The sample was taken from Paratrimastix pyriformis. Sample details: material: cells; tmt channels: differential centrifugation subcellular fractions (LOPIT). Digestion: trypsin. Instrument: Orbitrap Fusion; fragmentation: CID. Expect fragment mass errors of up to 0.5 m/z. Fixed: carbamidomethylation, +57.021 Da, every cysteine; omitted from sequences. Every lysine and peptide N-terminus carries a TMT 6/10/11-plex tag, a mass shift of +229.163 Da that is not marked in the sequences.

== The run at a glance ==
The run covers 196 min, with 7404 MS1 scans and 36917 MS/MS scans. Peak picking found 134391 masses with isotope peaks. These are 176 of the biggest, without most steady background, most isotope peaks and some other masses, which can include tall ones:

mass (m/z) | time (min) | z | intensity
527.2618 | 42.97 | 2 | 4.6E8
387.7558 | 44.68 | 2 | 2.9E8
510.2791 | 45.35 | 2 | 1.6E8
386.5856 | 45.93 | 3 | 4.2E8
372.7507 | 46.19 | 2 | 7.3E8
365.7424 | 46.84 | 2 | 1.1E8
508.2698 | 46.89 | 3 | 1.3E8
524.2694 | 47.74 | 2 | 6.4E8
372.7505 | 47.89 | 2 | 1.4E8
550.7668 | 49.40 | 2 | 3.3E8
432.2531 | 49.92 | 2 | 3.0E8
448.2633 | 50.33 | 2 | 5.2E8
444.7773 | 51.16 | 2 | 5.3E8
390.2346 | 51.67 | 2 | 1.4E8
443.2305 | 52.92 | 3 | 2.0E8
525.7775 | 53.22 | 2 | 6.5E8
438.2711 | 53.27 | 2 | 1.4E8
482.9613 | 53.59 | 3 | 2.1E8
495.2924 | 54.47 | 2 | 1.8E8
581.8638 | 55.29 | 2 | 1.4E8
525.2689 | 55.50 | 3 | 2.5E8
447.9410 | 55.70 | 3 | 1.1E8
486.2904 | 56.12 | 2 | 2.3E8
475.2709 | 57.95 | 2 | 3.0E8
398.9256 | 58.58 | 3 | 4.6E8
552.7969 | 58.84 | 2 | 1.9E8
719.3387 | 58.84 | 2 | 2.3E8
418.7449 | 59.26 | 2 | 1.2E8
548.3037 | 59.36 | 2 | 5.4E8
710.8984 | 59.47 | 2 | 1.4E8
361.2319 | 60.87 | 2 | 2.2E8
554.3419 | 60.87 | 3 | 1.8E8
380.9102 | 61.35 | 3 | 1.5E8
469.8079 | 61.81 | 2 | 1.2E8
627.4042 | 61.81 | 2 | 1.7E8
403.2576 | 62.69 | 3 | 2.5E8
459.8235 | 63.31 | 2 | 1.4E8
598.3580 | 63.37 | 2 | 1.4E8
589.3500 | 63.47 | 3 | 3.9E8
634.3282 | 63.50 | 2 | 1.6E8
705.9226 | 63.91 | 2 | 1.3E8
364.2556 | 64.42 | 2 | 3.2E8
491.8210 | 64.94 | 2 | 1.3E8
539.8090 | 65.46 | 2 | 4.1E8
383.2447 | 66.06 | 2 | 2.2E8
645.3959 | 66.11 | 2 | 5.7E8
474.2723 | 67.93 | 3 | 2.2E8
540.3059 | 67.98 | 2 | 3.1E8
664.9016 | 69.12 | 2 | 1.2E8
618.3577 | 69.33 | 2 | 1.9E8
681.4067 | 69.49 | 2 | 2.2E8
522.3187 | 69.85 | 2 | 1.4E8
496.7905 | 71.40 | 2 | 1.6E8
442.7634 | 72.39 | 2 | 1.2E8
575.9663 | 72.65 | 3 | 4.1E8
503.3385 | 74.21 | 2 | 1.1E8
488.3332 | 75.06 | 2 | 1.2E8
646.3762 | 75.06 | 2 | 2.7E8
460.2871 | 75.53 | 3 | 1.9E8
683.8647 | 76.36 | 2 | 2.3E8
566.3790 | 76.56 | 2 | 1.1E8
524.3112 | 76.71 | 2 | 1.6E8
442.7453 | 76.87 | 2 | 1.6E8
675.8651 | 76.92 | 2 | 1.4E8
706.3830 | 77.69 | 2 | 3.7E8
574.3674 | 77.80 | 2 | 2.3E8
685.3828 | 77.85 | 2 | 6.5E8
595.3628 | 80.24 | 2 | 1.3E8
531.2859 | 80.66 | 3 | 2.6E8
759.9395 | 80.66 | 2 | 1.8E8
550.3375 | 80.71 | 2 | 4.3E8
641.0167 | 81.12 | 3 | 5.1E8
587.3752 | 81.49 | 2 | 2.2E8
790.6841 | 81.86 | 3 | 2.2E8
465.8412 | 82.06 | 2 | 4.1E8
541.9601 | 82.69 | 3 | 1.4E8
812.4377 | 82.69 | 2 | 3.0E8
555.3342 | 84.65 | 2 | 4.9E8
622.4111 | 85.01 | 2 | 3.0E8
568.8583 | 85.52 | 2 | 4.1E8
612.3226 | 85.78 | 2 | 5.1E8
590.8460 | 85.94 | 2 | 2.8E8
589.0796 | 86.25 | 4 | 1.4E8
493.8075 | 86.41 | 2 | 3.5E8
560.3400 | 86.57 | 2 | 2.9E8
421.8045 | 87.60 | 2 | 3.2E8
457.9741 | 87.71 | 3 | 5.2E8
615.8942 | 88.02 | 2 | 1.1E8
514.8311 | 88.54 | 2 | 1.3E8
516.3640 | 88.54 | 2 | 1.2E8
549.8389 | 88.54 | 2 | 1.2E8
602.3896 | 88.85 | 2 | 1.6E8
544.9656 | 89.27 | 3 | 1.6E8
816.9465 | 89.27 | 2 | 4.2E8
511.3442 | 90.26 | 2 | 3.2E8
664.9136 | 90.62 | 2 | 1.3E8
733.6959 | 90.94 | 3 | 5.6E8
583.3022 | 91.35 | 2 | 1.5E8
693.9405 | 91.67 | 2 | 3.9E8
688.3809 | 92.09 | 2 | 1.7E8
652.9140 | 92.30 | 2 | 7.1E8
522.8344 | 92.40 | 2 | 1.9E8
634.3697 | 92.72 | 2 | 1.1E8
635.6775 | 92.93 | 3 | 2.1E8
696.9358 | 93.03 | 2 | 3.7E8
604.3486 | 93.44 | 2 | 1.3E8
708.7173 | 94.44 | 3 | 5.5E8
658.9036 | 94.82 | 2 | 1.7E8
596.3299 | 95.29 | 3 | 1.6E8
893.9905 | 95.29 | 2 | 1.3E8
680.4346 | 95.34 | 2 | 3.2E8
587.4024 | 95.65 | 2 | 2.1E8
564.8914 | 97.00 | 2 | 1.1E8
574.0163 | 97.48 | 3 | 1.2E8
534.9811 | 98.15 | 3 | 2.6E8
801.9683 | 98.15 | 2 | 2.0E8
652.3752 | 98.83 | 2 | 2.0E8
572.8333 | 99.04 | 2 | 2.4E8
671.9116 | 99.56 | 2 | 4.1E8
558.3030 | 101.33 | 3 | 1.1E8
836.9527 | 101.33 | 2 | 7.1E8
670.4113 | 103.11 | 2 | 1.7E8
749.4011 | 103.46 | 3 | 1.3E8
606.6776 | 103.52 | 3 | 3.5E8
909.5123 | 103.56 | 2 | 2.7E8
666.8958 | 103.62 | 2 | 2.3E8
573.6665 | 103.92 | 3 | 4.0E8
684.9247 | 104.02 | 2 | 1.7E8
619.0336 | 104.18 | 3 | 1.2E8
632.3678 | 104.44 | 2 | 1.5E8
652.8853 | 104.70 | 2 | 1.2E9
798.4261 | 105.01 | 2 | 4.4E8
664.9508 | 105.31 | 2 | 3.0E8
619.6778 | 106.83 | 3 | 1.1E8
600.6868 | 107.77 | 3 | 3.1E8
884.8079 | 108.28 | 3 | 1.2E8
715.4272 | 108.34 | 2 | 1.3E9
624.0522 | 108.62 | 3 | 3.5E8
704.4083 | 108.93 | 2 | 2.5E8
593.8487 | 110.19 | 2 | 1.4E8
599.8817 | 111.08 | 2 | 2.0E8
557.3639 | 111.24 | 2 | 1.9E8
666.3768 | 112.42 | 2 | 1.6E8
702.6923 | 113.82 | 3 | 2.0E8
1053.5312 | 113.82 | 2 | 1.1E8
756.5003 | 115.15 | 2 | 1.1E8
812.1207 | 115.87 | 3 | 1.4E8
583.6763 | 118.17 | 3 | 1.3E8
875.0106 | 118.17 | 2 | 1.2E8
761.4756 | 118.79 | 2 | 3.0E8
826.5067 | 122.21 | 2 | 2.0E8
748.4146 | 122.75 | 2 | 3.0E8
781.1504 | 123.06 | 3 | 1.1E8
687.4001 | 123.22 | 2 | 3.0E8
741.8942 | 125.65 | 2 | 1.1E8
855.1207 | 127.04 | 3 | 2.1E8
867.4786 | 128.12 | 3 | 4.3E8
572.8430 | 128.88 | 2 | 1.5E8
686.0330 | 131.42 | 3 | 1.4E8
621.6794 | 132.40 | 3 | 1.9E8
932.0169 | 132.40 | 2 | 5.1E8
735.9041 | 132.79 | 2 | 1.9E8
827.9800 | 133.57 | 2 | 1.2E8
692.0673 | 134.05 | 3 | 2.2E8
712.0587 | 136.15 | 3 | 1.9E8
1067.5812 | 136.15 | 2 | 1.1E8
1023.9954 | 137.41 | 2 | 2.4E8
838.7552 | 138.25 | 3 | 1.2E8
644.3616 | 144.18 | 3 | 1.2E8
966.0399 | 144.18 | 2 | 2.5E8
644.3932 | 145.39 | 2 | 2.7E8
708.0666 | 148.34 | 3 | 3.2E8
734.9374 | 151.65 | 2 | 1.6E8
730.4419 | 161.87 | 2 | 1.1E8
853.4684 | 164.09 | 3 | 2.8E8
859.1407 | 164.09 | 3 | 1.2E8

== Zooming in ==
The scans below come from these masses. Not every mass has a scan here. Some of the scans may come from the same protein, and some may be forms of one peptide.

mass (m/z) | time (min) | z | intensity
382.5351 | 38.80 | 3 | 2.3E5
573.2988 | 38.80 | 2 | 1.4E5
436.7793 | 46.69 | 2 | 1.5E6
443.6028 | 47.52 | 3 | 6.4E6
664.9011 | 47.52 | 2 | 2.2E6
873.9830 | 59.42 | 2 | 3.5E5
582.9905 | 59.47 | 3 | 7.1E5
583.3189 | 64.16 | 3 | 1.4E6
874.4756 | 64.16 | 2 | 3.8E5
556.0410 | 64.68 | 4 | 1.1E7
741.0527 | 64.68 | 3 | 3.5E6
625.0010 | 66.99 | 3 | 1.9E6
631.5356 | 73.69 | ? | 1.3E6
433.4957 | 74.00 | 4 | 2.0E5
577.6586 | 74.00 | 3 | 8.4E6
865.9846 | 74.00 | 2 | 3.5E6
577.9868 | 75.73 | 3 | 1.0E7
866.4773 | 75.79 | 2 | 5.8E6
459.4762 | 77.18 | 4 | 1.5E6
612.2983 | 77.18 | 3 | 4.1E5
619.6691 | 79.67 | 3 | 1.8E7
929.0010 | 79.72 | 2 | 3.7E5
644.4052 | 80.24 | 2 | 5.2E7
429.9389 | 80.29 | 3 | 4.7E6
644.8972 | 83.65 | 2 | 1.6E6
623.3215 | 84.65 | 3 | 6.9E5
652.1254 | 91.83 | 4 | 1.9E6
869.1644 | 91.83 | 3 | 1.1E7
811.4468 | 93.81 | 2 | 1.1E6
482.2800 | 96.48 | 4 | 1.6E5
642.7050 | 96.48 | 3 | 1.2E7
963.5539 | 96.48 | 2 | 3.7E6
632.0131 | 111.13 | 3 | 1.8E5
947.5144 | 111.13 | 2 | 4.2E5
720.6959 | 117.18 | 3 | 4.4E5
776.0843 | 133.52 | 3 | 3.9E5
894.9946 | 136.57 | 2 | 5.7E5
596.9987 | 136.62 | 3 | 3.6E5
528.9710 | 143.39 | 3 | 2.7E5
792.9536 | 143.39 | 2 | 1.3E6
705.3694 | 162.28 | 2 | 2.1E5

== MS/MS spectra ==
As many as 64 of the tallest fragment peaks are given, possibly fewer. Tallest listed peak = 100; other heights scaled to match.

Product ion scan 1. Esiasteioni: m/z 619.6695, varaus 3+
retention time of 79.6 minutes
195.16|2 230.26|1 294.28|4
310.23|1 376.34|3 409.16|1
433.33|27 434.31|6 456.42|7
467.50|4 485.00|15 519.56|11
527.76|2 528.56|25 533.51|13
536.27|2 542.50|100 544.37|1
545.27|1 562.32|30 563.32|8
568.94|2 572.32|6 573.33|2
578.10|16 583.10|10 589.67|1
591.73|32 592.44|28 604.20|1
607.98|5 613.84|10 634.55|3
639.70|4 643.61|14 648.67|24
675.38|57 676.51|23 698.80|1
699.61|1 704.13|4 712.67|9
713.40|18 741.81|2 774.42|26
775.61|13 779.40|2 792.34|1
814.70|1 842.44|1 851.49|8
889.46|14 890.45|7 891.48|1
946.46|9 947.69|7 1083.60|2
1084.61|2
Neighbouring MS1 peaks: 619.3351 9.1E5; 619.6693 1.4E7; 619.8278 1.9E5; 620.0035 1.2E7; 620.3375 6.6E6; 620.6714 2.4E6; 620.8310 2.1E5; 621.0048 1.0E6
Fragment annotation:
376.34	y1
433.33	y2
434.31	y2 M+1
456.42	y6^2
485.00	y7^2
533.51	b9-18^2 or y8-18^2
542.50	y8^2 or b9^2
562.32	y3
563.32	y3 M+1
572.32	b4
573.33	b4 M+1
591.73	b10^2
607.98	y9^2
613.84	precursor-18^3
634.55	y10-18^2
643.61	y10^2
648.67	b11^2
675.38	y4
676.51	y4 M+1
712.67	b12^2
774.42	b6 or y5
889.46	b7
890.45	b7 M+1
946.46	b8
Rank 1: AAAEAMN[Deamidated]GHVLEGK
How sure: 95%
Other contenders: none

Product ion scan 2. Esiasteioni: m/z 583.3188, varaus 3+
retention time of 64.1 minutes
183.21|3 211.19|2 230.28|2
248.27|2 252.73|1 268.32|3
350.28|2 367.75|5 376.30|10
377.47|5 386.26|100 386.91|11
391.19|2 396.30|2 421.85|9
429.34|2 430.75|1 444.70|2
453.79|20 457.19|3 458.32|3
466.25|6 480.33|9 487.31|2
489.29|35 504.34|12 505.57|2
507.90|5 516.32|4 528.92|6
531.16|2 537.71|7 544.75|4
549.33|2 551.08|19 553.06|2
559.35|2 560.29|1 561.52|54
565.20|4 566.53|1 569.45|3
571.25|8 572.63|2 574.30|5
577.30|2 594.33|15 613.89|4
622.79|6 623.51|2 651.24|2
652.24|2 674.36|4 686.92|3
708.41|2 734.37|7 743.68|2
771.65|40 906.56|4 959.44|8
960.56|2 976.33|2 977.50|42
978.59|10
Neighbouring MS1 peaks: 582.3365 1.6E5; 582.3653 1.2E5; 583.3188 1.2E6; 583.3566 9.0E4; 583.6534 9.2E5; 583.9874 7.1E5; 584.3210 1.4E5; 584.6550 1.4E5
Fragment annotation:
376.30	y1
386.26	y5^2
421.85	y6^2
429.34	b2
444.70	b7-18^2
453.79	b7^2
480.33	b8-18^2
487.31	y2-17
489.29	b8^2
504.34	y2
507.90	y8^2
516.32	b3
528.92	b9-18^2
537.71	b9^2
561.52	y3
569.45	b4-18
594.33	b10^2
613.89	b11-18^2
622.79	b11^2
674.36	y4
686.92	b12^2
734.37	b5
771.65	y5
906.56	b7
959.44	b8-18
960.56	b8-18 M+1
977.50	b8
978.59	b8 M+1
Rank 1: AQSAM[Oxidation]N[Deamidated]GAPLGQK
How sure: 95%
Other contenders: none

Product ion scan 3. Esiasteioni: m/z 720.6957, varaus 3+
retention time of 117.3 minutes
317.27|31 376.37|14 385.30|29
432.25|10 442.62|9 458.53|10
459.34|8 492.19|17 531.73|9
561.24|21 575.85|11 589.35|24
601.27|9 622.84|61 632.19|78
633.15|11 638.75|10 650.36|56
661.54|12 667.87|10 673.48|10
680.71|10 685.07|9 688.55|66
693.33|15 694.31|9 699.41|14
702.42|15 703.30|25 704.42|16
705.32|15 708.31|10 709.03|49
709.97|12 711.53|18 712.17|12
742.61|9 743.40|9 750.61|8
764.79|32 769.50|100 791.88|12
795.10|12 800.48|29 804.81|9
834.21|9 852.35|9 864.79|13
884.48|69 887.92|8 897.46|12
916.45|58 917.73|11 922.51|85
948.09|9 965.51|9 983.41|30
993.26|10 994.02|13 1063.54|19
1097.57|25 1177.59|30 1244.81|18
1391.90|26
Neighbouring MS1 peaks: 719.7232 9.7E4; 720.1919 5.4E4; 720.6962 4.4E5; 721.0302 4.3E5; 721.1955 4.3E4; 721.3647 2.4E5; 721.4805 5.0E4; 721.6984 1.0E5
Fragment annotation:
317.27	y3 or b1
385.30	y7^2
432.25	y4
561.24	y5
589.35	y10^2
622.84	b9^2
632.19	y6
633.15	y6 M+1
638.75	y11^2
650.36	b4
711.53	y12-18^2
764.79	b11^2
769.50	y7
800.48	b12^2
884.48	b6
916.45	y8
922.51	y16^2 or b14^2
965.51	b7-18
1063.54	y9
1097.57	b8
1177.59	y10
1244.81	b9
Rank 1: SLGYAYVNFFHAEDAAR
How sure: 99%
Other contenders: none

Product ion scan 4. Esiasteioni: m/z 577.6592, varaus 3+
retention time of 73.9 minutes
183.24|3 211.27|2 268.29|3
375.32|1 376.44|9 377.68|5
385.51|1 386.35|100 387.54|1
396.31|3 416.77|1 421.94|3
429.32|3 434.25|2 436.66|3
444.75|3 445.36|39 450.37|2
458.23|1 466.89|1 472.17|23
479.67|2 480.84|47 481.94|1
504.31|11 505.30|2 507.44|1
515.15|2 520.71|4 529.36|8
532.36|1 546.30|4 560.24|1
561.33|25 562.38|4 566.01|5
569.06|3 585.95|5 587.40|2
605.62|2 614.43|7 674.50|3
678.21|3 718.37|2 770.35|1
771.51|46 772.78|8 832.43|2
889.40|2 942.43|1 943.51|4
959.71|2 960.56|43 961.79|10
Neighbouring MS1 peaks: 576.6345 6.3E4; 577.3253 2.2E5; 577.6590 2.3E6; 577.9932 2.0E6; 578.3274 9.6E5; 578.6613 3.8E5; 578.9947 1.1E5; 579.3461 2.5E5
Compared with scan 2, the neutral mass is about 16.98 Da lighter. The peaks in common include scan 2's b2, y1, y2, y3, y4, y5, y5^2 and y6^2. Moved by the same mass, divided by the ion's charge: that scan's b7 to 889.40, b7^2 to 445.36, b8 to 960.56, b8^2 to 480.84, b9^2 to 529.36.
Fragment annotation:
376.44	y1
386.35	y5^2
421.94	y6^2
429.32	b2
445.36	b7^2
450.37	y7^2
472.17	b8-18^2 or b8-17^2
480.84	b8^2
504.31	y2
505.30	y2 M+1
529.36	b9^2
561.33	y3
562.38	y3 M+1
585.95	b10^2
587.40	b4
614.43	b11^2
674.50	y4
718.37	b5
771.51	y5
832.43	b6
889.40	b7
943.51	b8-17
960.56	b8
Rank 1: AQSAMNGAPLGQK
How sure: 99%
Other contenders: none

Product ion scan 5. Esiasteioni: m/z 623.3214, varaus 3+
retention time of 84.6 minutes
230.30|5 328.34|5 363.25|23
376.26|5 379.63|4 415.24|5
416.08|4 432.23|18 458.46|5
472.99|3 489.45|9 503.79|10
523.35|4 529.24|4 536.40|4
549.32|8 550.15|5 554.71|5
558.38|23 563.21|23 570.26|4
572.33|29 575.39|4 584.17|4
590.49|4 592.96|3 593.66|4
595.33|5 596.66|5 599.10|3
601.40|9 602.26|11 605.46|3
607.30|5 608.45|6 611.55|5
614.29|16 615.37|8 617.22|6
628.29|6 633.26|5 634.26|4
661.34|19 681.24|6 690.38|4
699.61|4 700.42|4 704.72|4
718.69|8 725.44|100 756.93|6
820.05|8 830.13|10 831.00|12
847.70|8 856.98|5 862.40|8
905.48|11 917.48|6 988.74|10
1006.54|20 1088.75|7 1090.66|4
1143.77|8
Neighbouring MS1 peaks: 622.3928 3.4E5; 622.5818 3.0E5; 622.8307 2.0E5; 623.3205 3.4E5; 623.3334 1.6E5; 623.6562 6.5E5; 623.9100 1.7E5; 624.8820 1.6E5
Fragment annotation:
363.25	y6^2
432.23	y3
503.79	b7^2
563.21	b8-18^2
572.33	b8^2
628.29	y5
661.34	b4
718.69	b11^2
725.44	y6
862.40	y7
905.48	b6
1006.54	b7
Rank 1: LTGCPFTHPPVPCR
How sure: 95%
Other contenders: none

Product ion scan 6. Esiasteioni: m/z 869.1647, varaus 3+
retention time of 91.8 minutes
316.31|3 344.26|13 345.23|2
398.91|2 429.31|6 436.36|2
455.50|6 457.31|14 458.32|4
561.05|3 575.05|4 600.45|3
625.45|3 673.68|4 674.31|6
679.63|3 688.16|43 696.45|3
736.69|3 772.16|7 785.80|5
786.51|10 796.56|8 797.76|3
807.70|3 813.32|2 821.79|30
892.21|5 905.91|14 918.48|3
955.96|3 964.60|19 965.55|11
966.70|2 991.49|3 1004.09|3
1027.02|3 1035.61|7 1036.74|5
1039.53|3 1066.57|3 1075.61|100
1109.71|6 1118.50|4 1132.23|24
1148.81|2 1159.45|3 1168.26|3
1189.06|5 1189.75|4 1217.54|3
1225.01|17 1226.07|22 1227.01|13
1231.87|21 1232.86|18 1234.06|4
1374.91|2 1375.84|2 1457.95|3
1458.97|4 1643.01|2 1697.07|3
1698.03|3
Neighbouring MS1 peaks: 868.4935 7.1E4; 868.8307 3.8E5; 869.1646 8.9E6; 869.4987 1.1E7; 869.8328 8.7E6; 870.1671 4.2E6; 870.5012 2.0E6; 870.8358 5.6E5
Fragment annotation:
316.31	a1
344.26	b1
398.91	y8^2
429.31	a2
455.50	b7^2
457.31	b2
575.05	b10^2
600.45	y6
625.45	b4
688.16	b12^2
696.45	b5
736.69	b13^2
796.56	y8
821.79	b15^2
905.91	b17^2
964.60	y10
965.55	y10 M+1
1035.61	y11
1036.74	y11 M+1
1148.81	b10
1231.87	y13
1232.86	y13 M+1
1374.91	b12
1375.84	b12 M+1
1457.95	y15
1458.97	y15 M+1
1697.07	y18
1698.03	y18 M+1
Rank 1: NLPAAGRPAAPEPVAPAPVAASVPR
How sure: 99%
Other contenders: none

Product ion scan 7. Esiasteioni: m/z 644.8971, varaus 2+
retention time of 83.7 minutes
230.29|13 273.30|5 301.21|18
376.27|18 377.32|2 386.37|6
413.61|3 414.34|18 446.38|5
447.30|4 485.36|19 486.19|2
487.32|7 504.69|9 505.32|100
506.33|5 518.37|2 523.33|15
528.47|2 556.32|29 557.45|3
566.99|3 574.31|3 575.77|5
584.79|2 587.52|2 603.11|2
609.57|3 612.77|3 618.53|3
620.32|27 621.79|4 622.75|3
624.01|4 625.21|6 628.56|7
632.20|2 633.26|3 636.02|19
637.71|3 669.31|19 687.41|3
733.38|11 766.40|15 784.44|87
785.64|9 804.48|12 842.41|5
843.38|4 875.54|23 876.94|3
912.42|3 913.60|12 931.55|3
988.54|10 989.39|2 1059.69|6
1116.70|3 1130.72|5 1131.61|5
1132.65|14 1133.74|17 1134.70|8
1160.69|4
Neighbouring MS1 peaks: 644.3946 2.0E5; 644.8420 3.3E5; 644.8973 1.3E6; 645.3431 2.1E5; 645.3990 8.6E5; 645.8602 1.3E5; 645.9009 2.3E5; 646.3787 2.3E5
Fragment annotation:
273.30	a1
301.21	b1
376.27	y1
377.32	y1 M+1
386.37	a2
414.34	b2
485.36	b3
486.19	b3 M+1
487.32	y2-18
505.32	y2
506.33	y2 M+1
556.32	b4
557.45	b4 M+1
620.32	y3
636.02	precursor-18^2
669.31	b5
733.38	y4
766.40	b6-18
784.44	b6
785.64	b6 M+1
804.48	y5
875.54	y6
913.60	b7
988.54	y7
989.39	y7 M+1
Rank 1: AIAALN[Deamidated]EK
How sure: 99%
Other contenders: none

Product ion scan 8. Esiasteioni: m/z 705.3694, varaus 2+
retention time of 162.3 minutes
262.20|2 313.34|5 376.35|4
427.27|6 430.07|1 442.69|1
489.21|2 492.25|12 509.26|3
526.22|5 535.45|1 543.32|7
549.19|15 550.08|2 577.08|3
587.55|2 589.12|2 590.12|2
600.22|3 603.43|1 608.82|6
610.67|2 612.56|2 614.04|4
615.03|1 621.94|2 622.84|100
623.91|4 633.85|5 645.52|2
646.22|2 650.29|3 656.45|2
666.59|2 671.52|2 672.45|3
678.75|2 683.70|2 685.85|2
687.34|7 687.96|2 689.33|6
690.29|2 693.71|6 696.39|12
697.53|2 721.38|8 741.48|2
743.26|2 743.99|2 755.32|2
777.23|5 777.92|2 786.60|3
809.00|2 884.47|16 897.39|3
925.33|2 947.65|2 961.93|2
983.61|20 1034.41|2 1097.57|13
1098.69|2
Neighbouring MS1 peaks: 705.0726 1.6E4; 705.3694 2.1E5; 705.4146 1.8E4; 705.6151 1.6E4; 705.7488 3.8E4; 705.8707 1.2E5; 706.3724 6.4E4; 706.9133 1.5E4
Against scan 3, the neutral mass is about 750.34 Da lighter. The peaks in common include scan 3's b4, b6 and b8. Moved by the same mass: scan 3's y10 to 427.27 (y3 here).
Fragment annotation:
427.27	y3
509.26	y4-17
526.22	y4
650.29	b4
689.33	y5
690.29	y5 M+1
696.39	precursor-18^2
721.38	b5
743.26	y6-17
884.47	b6
983.61	b7
1097.57	b8
1098.69	b8 M+1
Rank 1: SLGYAYVNFF
How sure: 99%
Other contenders: none

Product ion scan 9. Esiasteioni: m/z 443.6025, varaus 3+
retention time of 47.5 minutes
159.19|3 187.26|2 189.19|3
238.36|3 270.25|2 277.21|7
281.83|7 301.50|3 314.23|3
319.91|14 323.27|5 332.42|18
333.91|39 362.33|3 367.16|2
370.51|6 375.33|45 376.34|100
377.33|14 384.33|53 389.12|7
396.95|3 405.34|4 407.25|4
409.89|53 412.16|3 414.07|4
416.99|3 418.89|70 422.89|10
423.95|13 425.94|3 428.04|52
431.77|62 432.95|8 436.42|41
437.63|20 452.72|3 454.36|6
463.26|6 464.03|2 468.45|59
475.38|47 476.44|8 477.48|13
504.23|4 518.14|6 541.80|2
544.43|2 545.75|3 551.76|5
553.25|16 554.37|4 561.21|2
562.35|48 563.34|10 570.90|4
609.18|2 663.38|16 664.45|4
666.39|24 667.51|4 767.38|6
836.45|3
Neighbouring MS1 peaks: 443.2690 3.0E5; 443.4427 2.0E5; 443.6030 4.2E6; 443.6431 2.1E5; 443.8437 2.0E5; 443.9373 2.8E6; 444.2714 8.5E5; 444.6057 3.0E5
Fragment annotation:
332.42	y4^2
333.91	b4^2
367.16	b1
375.33	b5-18^2
376.34	y1
377.33	y1 M+1
384.33	b5^2
418.89	b6-18^2
428.04	b6^2
468.45	b7-18^2
475.38	y2
476.44	y2 M+1
477.48	b7^2
553.25	b3
554.37	b3 M+1
562.35	y3
563.34	y3 M+1
663.38	y4
664.45	y4 M+1
666.39	b4
667.51	b4 M+1
767.38	b5
836.45	b6-18
Rank 1: HGEITSVK
How sure: 99%
Other contenders: none

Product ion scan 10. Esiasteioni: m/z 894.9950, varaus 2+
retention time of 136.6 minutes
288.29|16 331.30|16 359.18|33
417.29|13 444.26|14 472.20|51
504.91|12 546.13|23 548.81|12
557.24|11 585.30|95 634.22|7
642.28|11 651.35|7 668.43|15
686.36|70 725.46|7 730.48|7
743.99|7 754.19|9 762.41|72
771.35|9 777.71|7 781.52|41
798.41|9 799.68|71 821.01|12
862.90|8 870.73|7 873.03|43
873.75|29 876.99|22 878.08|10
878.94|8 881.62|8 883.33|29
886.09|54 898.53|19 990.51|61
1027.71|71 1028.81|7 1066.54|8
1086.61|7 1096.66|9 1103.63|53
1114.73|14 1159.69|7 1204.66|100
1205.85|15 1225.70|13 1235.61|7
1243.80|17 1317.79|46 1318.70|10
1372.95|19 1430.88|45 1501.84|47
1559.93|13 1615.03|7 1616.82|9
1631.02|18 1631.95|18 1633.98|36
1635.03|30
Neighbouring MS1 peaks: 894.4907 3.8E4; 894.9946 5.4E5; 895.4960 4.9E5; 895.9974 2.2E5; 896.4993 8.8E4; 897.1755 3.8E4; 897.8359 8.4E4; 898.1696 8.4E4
Fragment annotation:
288.29	y2
331.30	a1
359.18	b1
417.29	y3
444.26	a2
472.20	b2
546.13	y4
557.24	a3
585.30	b3
668.43	b4-18
686.36	b4
762.41	y6
781.52	b5-18
799.68	b5
870.73	a6
886.09	precursor-18^2
898.53	b6
990.51	y8
1027.71	b7
1028.81	b7 M+1
1086.61	y9-17
1096.66	b8-18
1103.63	y9
1114.73	b8
1204.66	y10
1205.85	y10 M+1
1225.70	b9-18
1243.80	b9
1317.79	y11
1318.70	y11 M+1
1372.95	b10
1430.88	y12
1501.84	b11
1615.03	b12
Rank 1: ELLTLVESEEELR
How sure: 99%
Other contenders: none

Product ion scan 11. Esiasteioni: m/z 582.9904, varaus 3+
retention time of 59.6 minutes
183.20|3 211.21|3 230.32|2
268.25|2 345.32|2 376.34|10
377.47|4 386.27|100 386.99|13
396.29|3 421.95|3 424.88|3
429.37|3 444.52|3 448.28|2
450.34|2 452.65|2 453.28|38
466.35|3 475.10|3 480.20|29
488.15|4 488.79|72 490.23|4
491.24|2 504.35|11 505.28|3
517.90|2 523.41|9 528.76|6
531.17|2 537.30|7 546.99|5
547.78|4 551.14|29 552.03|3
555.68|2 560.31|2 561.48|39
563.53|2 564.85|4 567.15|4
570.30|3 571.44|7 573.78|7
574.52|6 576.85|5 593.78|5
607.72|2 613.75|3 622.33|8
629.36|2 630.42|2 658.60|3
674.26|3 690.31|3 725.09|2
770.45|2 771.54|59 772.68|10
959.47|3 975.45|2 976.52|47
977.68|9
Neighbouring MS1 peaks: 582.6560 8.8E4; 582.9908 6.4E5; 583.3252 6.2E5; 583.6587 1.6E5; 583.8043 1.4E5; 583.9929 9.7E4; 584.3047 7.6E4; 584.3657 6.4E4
Against scan 2, this peptide measures about 0.99 Da lighter. The peaks in common include that scan's b9^2, b11^2, y1, y2, y3, y5, y5^2 and y6^2.
Fragment annotation:
376.34	y1
377.47	y1 M+1
386.27	y5^2
421.95	y6^2
424.88	b6^2
429.37	b2
453.28	b7^2
480.20	b8-18^2 or b8-17^2
488.79	b8^2
504.35	y2
505.28	y2 M+1
537.30	b9^2
561.48	y3
622.33	b11^2
771.54	y5
772.68	y5 M+1
959.47	b8-17
976.52	b8
977.68	b8 M+1
Rank 1: AQSAM[Oxidation]NGAPLGQK
How sure: 99%
Other contenders: none

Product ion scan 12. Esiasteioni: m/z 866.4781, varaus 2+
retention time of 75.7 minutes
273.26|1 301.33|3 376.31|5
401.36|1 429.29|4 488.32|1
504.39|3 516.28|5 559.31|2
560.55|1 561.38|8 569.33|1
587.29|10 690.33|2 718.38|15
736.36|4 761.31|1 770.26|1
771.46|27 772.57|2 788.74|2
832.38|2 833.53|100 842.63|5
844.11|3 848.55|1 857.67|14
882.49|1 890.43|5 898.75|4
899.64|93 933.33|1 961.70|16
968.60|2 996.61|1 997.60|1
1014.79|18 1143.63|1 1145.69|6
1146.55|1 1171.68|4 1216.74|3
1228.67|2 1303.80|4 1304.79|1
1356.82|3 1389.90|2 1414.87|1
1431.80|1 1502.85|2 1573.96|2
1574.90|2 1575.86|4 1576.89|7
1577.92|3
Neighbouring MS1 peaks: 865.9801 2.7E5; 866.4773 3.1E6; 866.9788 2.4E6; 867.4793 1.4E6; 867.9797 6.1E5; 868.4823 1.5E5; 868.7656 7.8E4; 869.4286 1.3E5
Compared with scan 4, this peptide measures about 0.99 Da heavier. The peaks in common include that scan's b2, b4, b5, y1, y2, y3 and y5.
Fragment annotation:
301.33	b1
376.31	y1
429.29	b2
504.39	y2
516.28	b3
561.38	y3
587.29	b4
690.33	a5
718.38	b5
771.46	y5
772.57	y5 M+1
833.53	b6
842.63	y6
857.67	precursor-18^2
890.43	b7
899.64	y7
961.70	b8
1014.79	y8
1145.69	y9
1146.55	y9 M+1
1171.68	b10
1216.74	y10
1228.67	b11
1303.80	y11
1304.79	y11 M+1
1356.82	b12
Rank 1: AQSAMN[Deamidated]GAPLGQK
How sure: 99%
Other contenders: none

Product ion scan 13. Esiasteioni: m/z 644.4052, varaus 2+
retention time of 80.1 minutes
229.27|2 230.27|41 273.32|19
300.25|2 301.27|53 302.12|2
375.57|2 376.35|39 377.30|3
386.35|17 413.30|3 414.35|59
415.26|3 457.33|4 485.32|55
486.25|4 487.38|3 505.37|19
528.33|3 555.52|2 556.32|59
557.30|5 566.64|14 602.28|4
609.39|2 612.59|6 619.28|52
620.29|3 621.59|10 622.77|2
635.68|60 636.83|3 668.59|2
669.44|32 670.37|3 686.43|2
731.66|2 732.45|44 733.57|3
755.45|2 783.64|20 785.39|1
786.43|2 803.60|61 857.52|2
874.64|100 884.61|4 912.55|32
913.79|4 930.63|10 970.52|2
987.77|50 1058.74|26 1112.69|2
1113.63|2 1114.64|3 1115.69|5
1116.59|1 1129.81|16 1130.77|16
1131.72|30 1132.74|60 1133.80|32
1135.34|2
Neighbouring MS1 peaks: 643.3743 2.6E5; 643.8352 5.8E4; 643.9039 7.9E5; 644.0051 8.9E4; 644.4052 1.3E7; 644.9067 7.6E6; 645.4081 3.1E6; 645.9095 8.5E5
Compared with scan 7, the neutral mass is about 0.98 Da lighter. Shared peaks include that scan's b1, b2, b3, b4, b5, y1 and y2.
Fragment annotation:
273.32	a1
301.27	b1
376.35	y1
377.30	y1 M+1
386.35	a2
414.35	b2
415.26	b2 M+1
457.33	a3
485.32	b3
486.25	b3 M+1
505.37	y2
528.33	a4
556.32	b4
557.30	b4 M+1
602.28	y3-17
619.28	y3
620.29	y3 M+1
635.68	precursor-18^2
669.44	b5
670.37	b5 M+1
732.45	y4
733.57	y4 M+1
755.45	a6
783.64	b6
803.60	y5
857.52	y6-17
874.64	y6
884.61	a7
912.55	b7
987.77	y7
Rank 1: AIAALNEK
How sure: 99%
Other contenders: none

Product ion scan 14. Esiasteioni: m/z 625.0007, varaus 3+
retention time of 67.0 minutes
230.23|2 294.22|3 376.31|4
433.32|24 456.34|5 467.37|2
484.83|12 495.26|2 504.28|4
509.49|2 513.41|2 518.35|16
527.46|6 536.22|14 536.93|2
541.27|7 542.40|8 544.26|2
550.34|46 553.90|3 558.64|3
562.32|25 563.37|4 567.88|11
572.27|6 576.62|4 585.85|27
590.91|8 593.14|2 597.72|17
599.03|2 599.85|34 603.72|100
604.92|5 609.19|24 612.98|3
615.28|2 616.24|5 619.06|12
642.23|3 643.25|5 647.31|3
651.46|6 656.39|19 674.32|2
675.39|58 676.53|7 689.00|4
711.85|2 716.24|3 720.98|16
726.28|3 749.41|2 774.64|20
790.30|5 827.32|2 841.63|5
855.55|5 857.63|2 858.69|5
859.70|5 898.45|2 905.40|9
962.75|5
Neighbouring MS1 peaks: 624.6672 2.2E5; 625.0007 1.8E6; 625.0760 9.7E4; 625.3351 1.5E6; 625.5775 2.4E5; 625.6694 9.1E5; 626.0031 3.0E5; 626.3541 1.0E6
Relative to scan 1, this peptide measures about 15.99 Da heavier. Recurring here: that scan's b4, y1, y2, y3, y4 and y7^2. Moved by the same mass, divided by the ion's charge: that scan's b7 to 905.40, b10^2 to 599.85, b11^2 to 656.39, b12^2 to 720.98, y10^2 to 651.46.
Fragment annotation:
376.31	y1
433.32	y2
484.83	y7^2
542.40	y8^2
550.34	b9^2
562.32	y3
563.37	y3 M+1
572.27	b4
599.85	b10^2
619.06	precursor-18^3
643.25	b5
651.46	y10^2
656.39	b11^2
675.39	y4
676.53	y4 M+1
720.98	b12^2
749.41	b13^2
774.64	y5
790.30	b6
905.40	b7
Rank 1: AAAEAM[Oxidation]N[Deamidated]GHVLEGK
How sure: 99%
Other contenders: none

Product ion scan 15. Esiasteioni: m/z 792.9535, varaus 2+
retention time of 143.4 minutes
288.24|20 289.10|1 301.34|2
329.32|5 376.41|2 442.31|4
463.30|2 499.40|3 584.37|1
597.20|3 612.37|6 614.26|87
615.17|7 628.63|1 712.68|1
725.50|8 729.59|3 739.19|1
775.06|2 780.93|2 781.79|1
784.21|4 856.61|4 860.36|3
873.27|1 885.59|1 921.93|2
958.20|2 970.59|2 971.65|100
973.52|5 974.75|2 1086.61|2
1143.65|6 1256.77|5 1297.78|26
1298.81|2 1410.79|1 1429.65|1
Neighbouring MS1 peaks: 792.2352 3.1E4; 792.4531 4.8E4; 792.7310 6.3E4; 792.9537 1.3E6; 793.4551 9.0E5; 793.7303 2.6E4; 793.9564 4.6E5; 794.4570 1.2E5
Fragment annotation:
288.24	y2
301.34	a1
329.32	b1
442.31	b2
499.40	b3
612.37	b4
614.26	y5
615.17	y5 M+1
725.50	b5
729.59	y6
784.21	precursor-18^2
856.61	b6
860.36	y7
971.65	b7
973.52	y8
1143.65	y10
1256.77	y11
1297.78	b10
1298.81	b10 M+1
1410.79	b11
Rank 1: VLGLLMDPNDIR
How sure: 99%
Other contenders: none

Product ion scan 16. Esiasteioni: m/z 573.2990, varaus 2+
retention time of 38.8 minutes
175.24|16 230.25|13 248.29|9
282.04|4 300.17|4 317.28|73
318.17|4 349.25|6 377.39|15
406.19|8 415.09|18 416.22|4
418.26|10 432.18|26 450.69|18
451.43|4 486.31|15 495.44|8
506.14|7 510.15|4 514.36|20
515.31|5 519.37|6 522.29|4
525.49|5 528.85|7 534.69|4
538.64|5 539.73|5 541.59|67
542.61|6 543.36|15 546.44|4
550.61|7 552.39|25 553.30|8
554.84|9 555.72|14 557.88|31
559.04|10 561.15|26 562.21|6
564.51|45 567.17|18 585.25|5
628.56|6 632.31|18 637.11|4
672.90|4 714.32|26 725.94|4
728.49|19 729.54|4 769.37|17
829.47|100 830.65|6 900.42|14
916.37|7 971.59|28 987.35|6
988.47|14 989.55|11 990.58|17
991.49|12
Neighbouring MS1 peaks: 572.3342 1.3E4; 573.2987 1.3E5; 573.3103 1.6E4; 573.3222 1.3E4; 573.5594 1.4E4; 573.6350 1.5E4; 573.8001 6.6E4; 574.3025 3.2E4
Compared with scan 3, this peptide measures about 1014.48 Da lighter. The peaks in common include scan 3's y4, y5, y6 and y7.
Fragment annotation:
175.24	y1
300.17	y3-17
317.28	y3
349.25	a1
377.39	b1
432.18	y4
486.31	a2
514.36	b2
515.31	b2 M+1
543.36	y5-18
561.15	y5
562.21	y5 M+1
564.51	precursor-18^2
567.17	b3-18
585.25	b3
632.31	y6
714.32	b4
769.37	y7
829.47	b5
830.65	b5 M+1
900.42	b6
971.59	b7
Rank 1: FHAEDAAR
How sure: 99%
Other contenders: none

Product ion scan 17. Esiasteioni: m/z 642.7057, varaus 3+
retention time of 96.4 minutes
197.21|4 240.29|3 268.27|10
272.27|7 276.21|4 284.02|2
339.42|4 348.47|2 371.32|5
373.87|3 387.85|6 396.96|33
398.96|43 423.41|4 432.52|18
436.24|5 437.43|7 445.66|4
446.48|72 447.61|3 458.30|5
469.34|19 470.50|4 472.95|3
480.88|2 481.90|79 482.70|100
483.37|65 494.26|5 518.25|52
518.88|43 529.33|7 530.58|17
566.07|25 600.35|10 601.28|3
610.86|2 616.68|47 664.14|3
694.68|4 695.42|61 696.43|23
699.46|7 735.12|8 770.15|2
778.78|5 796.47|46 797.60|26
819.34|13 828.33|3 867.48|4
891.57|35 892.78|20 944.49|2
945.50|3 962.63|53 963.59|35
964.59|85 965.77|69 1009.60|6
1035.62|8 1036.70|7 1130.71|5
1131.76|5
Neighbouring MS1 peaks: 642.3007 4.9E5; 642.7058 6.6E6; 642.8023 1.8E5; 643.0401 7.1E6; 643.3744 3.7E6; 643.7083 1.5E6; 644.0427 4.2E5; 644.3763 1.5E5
Relative to scan 6, the neutral mass is about 679.38 Da lighter. Recurring here: scan 6's y6, y8, y8^2, y10 and y11. Moved by the same mass, divided by the ion's charge: scan 6's b10 to 469.34 (b3 here), b12 to 695.42 (b5 here), b17^2 to 566.07 (b10^2 here).
Fragment annotation:
272.27	y2
371.32	y3
398.96	y8^2
446.48	b7^2
458.30	y4
469.34	b3
470.50	b3 M+1
482.70	y10^2
518.25	y11^2
529.33	y5
530.58	b9^2
566.07	b10^2
600.35	y6
601.28	y6 M+1
616.68	y13^2
695.42	b5
696.43	b5 M+1
735.12	b14^2
796.47	y8
797.60	y8 M+1
891.57	b7
944.49	b8-18
962.63	b8
963.59	b8 M+1
964.59	y10
1035.62	y11
1130.71	b10
1131.76	b10 M+1
Rank 1: PAAPEPVAPAPVAASVPR
How sure: 99%
Other contenders: none

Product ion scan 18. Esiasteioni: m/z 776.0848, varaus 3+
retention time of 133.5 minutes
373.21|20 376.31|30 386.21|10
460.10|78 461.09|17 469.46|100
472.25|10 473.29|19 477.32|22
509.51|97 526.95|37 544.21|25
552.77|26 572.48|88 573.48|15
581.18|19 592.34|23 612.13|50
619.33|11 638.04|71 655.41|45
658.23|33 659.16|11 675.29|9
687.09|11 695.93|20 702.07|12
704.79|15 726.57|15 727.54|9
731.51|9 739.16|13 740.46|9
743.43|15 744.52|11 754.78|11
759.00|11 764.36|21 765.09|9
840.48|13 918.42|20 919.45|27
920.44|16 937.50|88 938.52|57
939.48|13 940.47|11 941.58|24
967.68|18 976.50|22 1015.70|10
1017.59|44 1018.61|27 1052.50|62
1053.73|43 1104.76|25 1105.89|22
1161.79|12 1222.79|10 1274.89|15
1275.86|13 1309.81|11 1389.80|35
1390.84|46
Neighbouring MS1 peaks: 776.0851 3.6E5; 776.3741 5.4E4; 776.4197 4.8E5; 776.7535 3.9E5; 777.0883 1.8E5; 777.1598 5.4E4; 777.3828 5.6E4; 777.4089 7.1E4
Fragment annotation:
376.31	y1
469.46	y6^2
473.29	b3
477.32	y2
509.51	b8^2
526.95	y7^2
552.77	b9^2
572.48	b10-18^2
592.34	y3
612.13	y9^2
638.04	b11^2
655.41	y10^2
658.23	b5
659.16	b5 M+1
704.79	y11^2
743.43	a6
840.48	y5
918.42	b7 or y15-18^2
919.45	y6-18
937.50	y6
938.52	y6 M+1
1017.59	b8
1018.61	b8 M+1
1052.50	y7
1104.76	b9
1105.89	b9 M+1
1161.79	b10
1389.80	b12
Rank 1: SGVANLFVSGLDPTM[Oxidation]DTK
How sure: 99%
Other contenders: none

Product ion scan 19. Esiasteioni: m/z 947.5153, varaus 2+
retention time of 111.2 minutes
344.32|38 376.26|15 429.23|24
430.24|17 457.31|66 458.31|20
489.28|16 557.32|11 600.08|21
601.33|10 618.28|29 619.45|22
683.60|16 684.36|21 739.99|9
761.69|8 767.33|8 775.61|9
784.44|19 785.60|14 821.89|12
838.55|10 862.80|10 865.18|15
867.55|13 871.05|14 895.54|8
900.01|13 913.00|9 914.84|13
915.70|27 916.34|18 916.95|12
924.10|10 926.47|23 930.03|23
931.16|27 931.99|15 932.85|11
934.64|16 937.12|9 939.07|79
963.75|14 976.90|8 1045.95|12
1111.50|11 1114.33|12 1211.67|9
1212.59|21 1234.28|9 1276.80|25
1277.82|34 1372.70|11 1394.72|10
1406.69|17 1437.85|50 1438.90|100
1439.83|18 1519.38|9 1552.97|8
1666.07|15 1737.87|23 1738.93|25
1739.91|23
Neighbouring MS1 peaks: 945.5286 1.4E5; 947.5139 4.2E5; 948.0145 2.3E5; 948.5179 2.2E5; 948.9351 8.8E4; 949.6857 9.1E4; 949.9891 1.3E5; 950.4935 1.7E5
Fragment annotation:
344.32	b1
376.26	y1
429.23	a2
457.31	b2
458.31	b2 M+1
489.28	y2
601.33	y3-17
618.28	y3
683.60	b4
767.33	b5-17
784.44	b5
963.75	y6
1211.67	y8
1276.80	b9
1437.85	y10
Rank 1: NLPETFTEDQ[Deamidated]LK
How sure: 99%
Other contenders: none

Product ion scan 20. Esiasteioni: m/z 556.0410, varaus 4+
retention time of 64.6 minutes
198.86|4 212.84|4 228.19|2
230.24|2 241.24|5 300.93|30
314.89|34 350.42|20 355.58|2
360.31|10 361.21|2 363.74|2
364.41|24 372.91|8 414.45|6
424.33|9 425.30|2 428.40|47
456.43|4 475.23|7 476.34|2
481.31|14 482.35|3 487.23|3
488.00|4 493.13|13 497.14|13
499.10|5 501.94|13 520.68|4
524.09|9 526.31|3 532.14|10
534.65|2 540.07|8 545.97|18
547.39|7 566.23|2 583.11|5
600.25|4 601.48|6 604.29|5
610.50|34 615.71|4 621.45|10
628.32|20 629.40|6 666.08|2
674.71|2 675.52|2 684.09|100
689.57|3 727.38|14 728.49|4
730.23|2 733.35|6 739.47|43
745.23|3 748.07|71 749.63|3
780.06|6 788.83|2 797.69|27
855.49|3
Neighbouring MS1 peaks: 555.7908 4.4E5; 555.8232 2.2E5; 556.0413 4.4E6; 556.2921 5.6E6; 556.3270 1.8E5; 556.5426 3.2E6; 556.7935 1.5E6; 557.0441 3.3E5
Fragment annotation:
241.24	b3^2
314.89	b4^2
360.31	y3
361.21	y3 M+1
364.41	b5^2 or y7^3
424.33	b2
425.30	b2 M+1
428.40	b6^2
475.23	y4
476.34	y4 M+1
481.31	b3
482.35	b3 M+1
497.14	b9^3
501.94	b7^2
532.14	y11^3
545.97	y7^2
604.29	y5
610.50	y8^2
621.45	b12^3
628.32	b4
629.40	b4 M+1
684.09	y9^2
727.38	b5
728.49	b5 M+1
733.35	y6
748.07	y10^2
797.69	y11^2
855.49	b6
Rank 1: GHGFVQFEKEEDANR
How sure: 99%
Other contenders: none

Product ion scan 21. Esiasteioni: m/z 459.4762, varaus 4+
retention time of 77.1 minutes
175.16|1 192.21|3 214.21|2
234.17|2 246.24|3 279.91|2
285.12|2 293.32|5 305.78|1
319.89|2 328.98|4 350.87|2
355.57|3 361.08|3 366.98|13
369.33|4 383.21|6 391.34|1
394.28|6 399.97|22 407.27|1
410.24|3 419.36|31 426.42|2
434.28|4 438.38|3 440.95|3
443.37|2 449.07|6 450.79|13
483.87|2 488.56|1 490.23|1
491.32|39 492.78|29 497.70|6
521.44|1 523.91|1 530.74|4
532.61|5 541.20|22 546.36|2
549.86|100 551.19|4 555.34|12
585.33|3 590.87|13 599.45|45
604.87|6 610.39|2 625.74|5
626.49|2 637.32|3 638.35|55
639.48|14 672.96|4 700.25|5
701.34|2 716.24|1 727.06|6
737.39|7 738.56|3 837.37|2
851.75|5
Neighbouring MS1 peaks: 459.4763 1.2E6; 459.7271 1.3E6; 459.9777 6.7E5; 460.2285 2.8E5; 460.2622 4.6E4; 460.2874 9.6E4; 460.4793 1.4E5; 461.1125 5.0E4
Fragment annotation:
246.24	y2
366.98	y9^3
383.21	y3
399.97	y10^3
419.36	y7^2
434.28	b2
491.32	b3
492.78	y8^2
541.20	y9-17^2 or y9-18^2
549.86	y9^2
585.33	y5
599.45	y10^2
610.39	a4
638.35	b4
639.48	b4 M+1
672.96	y11^2
700.25	y6
737.39	b5
738.56	b5 M+1
837.37	y7
Rank 1: GFGFVNFHDSDHAR
How sure: 99%
Other contenders: none

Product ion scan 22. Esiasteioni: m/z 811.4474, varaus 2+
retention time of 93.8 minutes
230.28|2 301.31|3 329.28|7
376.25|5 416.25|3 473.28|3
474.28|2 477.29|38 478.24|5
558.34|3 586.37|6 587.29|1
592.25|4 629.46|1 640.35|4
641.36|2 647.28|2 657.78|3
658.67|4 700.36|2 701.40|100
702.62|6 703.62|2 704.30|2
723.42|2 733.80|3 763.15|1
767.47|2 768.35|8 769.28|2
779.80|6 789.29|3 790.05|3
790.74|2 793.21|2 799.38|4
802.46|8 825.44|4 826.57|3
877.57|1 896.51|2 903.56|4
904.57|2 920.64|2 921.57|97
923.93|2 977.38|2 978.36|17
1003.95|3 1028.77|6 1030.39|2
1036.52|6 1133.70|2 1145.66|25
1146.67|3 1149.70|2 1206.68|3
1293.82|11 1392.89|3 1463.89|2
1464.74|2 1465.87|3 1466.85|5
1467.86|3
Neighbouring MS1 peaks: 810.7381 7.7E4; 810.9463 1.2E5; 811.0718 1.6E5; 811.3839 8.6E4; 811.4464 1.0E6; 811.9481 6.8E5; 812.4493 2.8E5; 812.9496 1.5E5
Compared with scan 18, this peptide measures about 704.35 Da lighter. Recurring here: scan 18's y1, y2 and y3.
Fragment annotation:
301.31	a1
329.28	b1
376.25	y1
416.25	b2
473.28	b3
477.29	y2
478.24	y2 M+1
558.34	a4
586.37	b4
587.29	b4 M+1
592.25	y3
701.40	b5
723.42	y4
802.46	precursor-18^2
903.56	y6-18
904.57	y6-18 M+1
921.57	y6
1036.52	y7
1145.66	b9
1146.67	b9 M+1
1206.68	y9
1293.82	y10
Rank 1: VSGLDPTMDTK
How sure: 99%
Other contenders: none

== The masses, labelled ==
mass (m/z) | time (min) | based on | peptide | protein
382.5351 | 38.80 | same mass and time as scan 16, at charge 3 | FHAEDAAR | Polyadenylate-binding protein (A0ABQ8UML7)
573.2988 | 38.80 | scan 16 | FHAEDAAR | Polyadenylate-binding protein (A0ABQ8UML7)
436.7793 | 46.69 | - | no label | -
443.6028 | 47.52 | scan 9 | HGEITSVK | Polyadenylate-binding protein (A0ABQ8UML7)
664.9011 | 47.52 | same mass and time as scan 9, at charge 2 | HGEITSVK | Polyadenylate-binding protein (A0ABQ8UML7)
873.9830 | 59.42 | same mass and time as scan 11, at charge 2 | AQSAM[Oxidation]NGAPLGQK | Polyadenylate-binding protein (A0ABQ8UML7)
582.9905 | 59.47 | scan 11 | AQSAM[Oxidation]NGAPLGQK | Polyadenylate-binding protein (A0ABQ8UML7)
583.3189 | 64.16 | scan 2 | AQSAM[Oxidation]N[Deamidated]GAPLGQK | Polyadenylate-binding protein (A0ABQ8UML7)
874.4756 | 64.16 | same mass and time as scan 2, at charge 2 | AQSAM[Oxidation]N[Deamidated]GAPLGQK | Polyadenylate-binding protein (A0ABQ8UML7)
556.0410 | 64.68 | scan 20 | GHGFVQFEKEEDANR | Polyadenylate-binding protein (A0ABQ8UML7)
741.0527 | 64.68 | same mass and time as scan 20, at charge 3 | GHGFVQFEKEEDANR | Polyadenylate-binding protein (A0ABQ8UML7)
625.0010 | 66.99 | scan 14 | AAAEAM[Oxidation]N[Deamidated]GHVLEGK | Polyadenylate-binding protein (A0ABQ8UML7)
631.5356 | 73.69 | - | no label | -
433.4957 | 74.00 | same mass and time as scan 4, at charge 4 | AQSAMNGAPLGQK | Polyadenylate-binding protein (A0ABQ8UML7)
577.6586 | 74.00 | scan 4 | AQSAMNGAPLGQK | Polyadenylate-binding protein (A0ABQ8UML7)
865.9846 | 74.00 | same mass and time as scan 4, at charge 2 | AQSAMNGAPLGQK | Polyadenylate-binding protein (A0ABQ8UML7)
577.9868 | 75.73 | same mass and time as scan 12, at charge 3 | AQSAMN[Deamidated]GAPLGQK | Polyadenylate-binding protein (A0ABQ8UML7)
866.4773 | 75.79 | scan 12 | AQSAMN[Deamidated]GAPLGQK | Polyadenylate-binding protein (A0ABQ8UML7)
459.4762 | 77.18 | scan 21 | GFGFVNFHDSDHAR | Polyadenylate-binding protein (A0ABQ8UML7)
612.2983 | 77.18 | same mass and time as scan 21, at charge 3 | GFGFVNFHDSDHAR | Polyadenylate-binding protein (A0ABQ8UML7)
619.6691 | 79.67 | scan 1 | AAAEAMN[Deamidated]GHVLEGK | Polyadenylate-binding protein (A0ABQ8UML7)
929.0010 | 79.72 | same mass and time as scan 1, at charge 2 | AAAEAMN[Deamidated]GHVLEGK | Polyadenylate-binding protein (A0ABQ8UML7)
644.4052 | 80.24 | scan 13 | AIAALNEK | Polyadenylate-binding protein (A0ABQ8UML7)
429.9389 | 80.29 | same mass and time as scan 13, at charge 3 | AIAALNEK | Polyadenylate-binding protein (A0ABQ8UML7)
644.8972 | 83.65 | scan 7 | AIAALN[Deamidated]EK | Polyadenylate-binding protein (A0ABQ8UML7)
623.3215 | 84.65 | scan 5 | LTGCPFTHPPVPCR | Polyadenylate-binding protein (A0ABQ8UML7)
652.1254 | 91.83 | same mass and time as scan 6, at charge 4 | NLPAAGRPAAPEPVAPAPVAASVPR | Polyadenylate-binding protein (A0ABQ8UML7)
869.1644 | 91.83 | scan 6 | NLPAAGRPAAPEPVAPAPVAASVPR | Polyadenylate-binding protein (A0ABQ8UML7)
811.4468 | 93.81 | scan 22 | VSGLDPTMDTK | Polyadenylate-binding protein (A0ABQ8UML7)
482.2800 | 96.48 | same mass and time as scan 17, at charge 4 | PAAPEPVAPAPVAASVPR | Polyadenylate-binding protein (A0ABQ8UML7)
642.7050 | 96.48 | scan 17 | PAAPEPVAPAPVAASVPR | Polyadenylate-binding protein (A0ABQ8UML7)
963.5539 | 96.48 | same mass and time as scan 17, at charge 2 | PAAPEPVAPAPVAASVPR | Polyadenylate-binding protein (A0ABQ8UML7)
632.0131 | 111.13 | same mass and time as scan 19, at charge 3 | NLPETFTEDQ[Deamidated]LK | Polyadenylate-binding protein (A0ABQ8UML7)
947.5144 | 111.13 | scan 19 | NLPETFTEDQ[Deamidated]LK | Polyadenylate-binding protein (A0ABQ8UML7)
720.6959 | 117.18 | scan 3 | SLGYAYVNFFHAEDAAR | Polyadenylate-binding protein (A0ABQ8UML7)
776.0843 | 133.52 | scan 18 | SGVANLFVSGLDPTM[Oxidation]DTK | Polyadenylate-binding protein (A0ABQ8UML7)
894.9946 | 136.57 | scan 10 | ELLTLVESEEELR | Polyadenylate-binding protein (A0ABQ8UML7)
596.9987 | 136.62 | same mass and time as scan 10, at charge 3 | ELLTLVESEEELR | Polyadenylate-binding protein (A0ABQ8UML7)
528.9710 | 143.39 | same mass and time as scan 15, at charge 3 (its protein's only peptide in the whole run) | VLGLLMDPNDIR | DNA-directed RNA polymerase II subunit RPB7 (A0ABQ8UN72) (rests on one peptide)
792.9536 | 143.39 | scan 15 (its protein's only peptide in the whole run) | VLGLLMDPNDIR | DNA-directed RNA polymerase II subunit RPB7 (A0ABQ8UN72) (rests on one peptide)
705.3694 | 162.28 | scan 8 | SLGYAYVNFF | Polyadenylate-binding protein (A0ABQ8UML7)

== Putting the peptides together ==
- Scans 1, 2, 3, 4, 5, 6, 7, 8, 9, 10, 11, 12, 13, 14, 16, 17, 18, 19, 20, 21 and 22: 16 peptides of Polyadenylate-binding protein (PAPYR_3454, A0ABQ8UML7). These scans cover residues 421-434, 577-593, 622-639, 666-688, 719-730, 754-781, 831-838, 864-876, 996-1020 and 1072-1084 of its 1102 residues.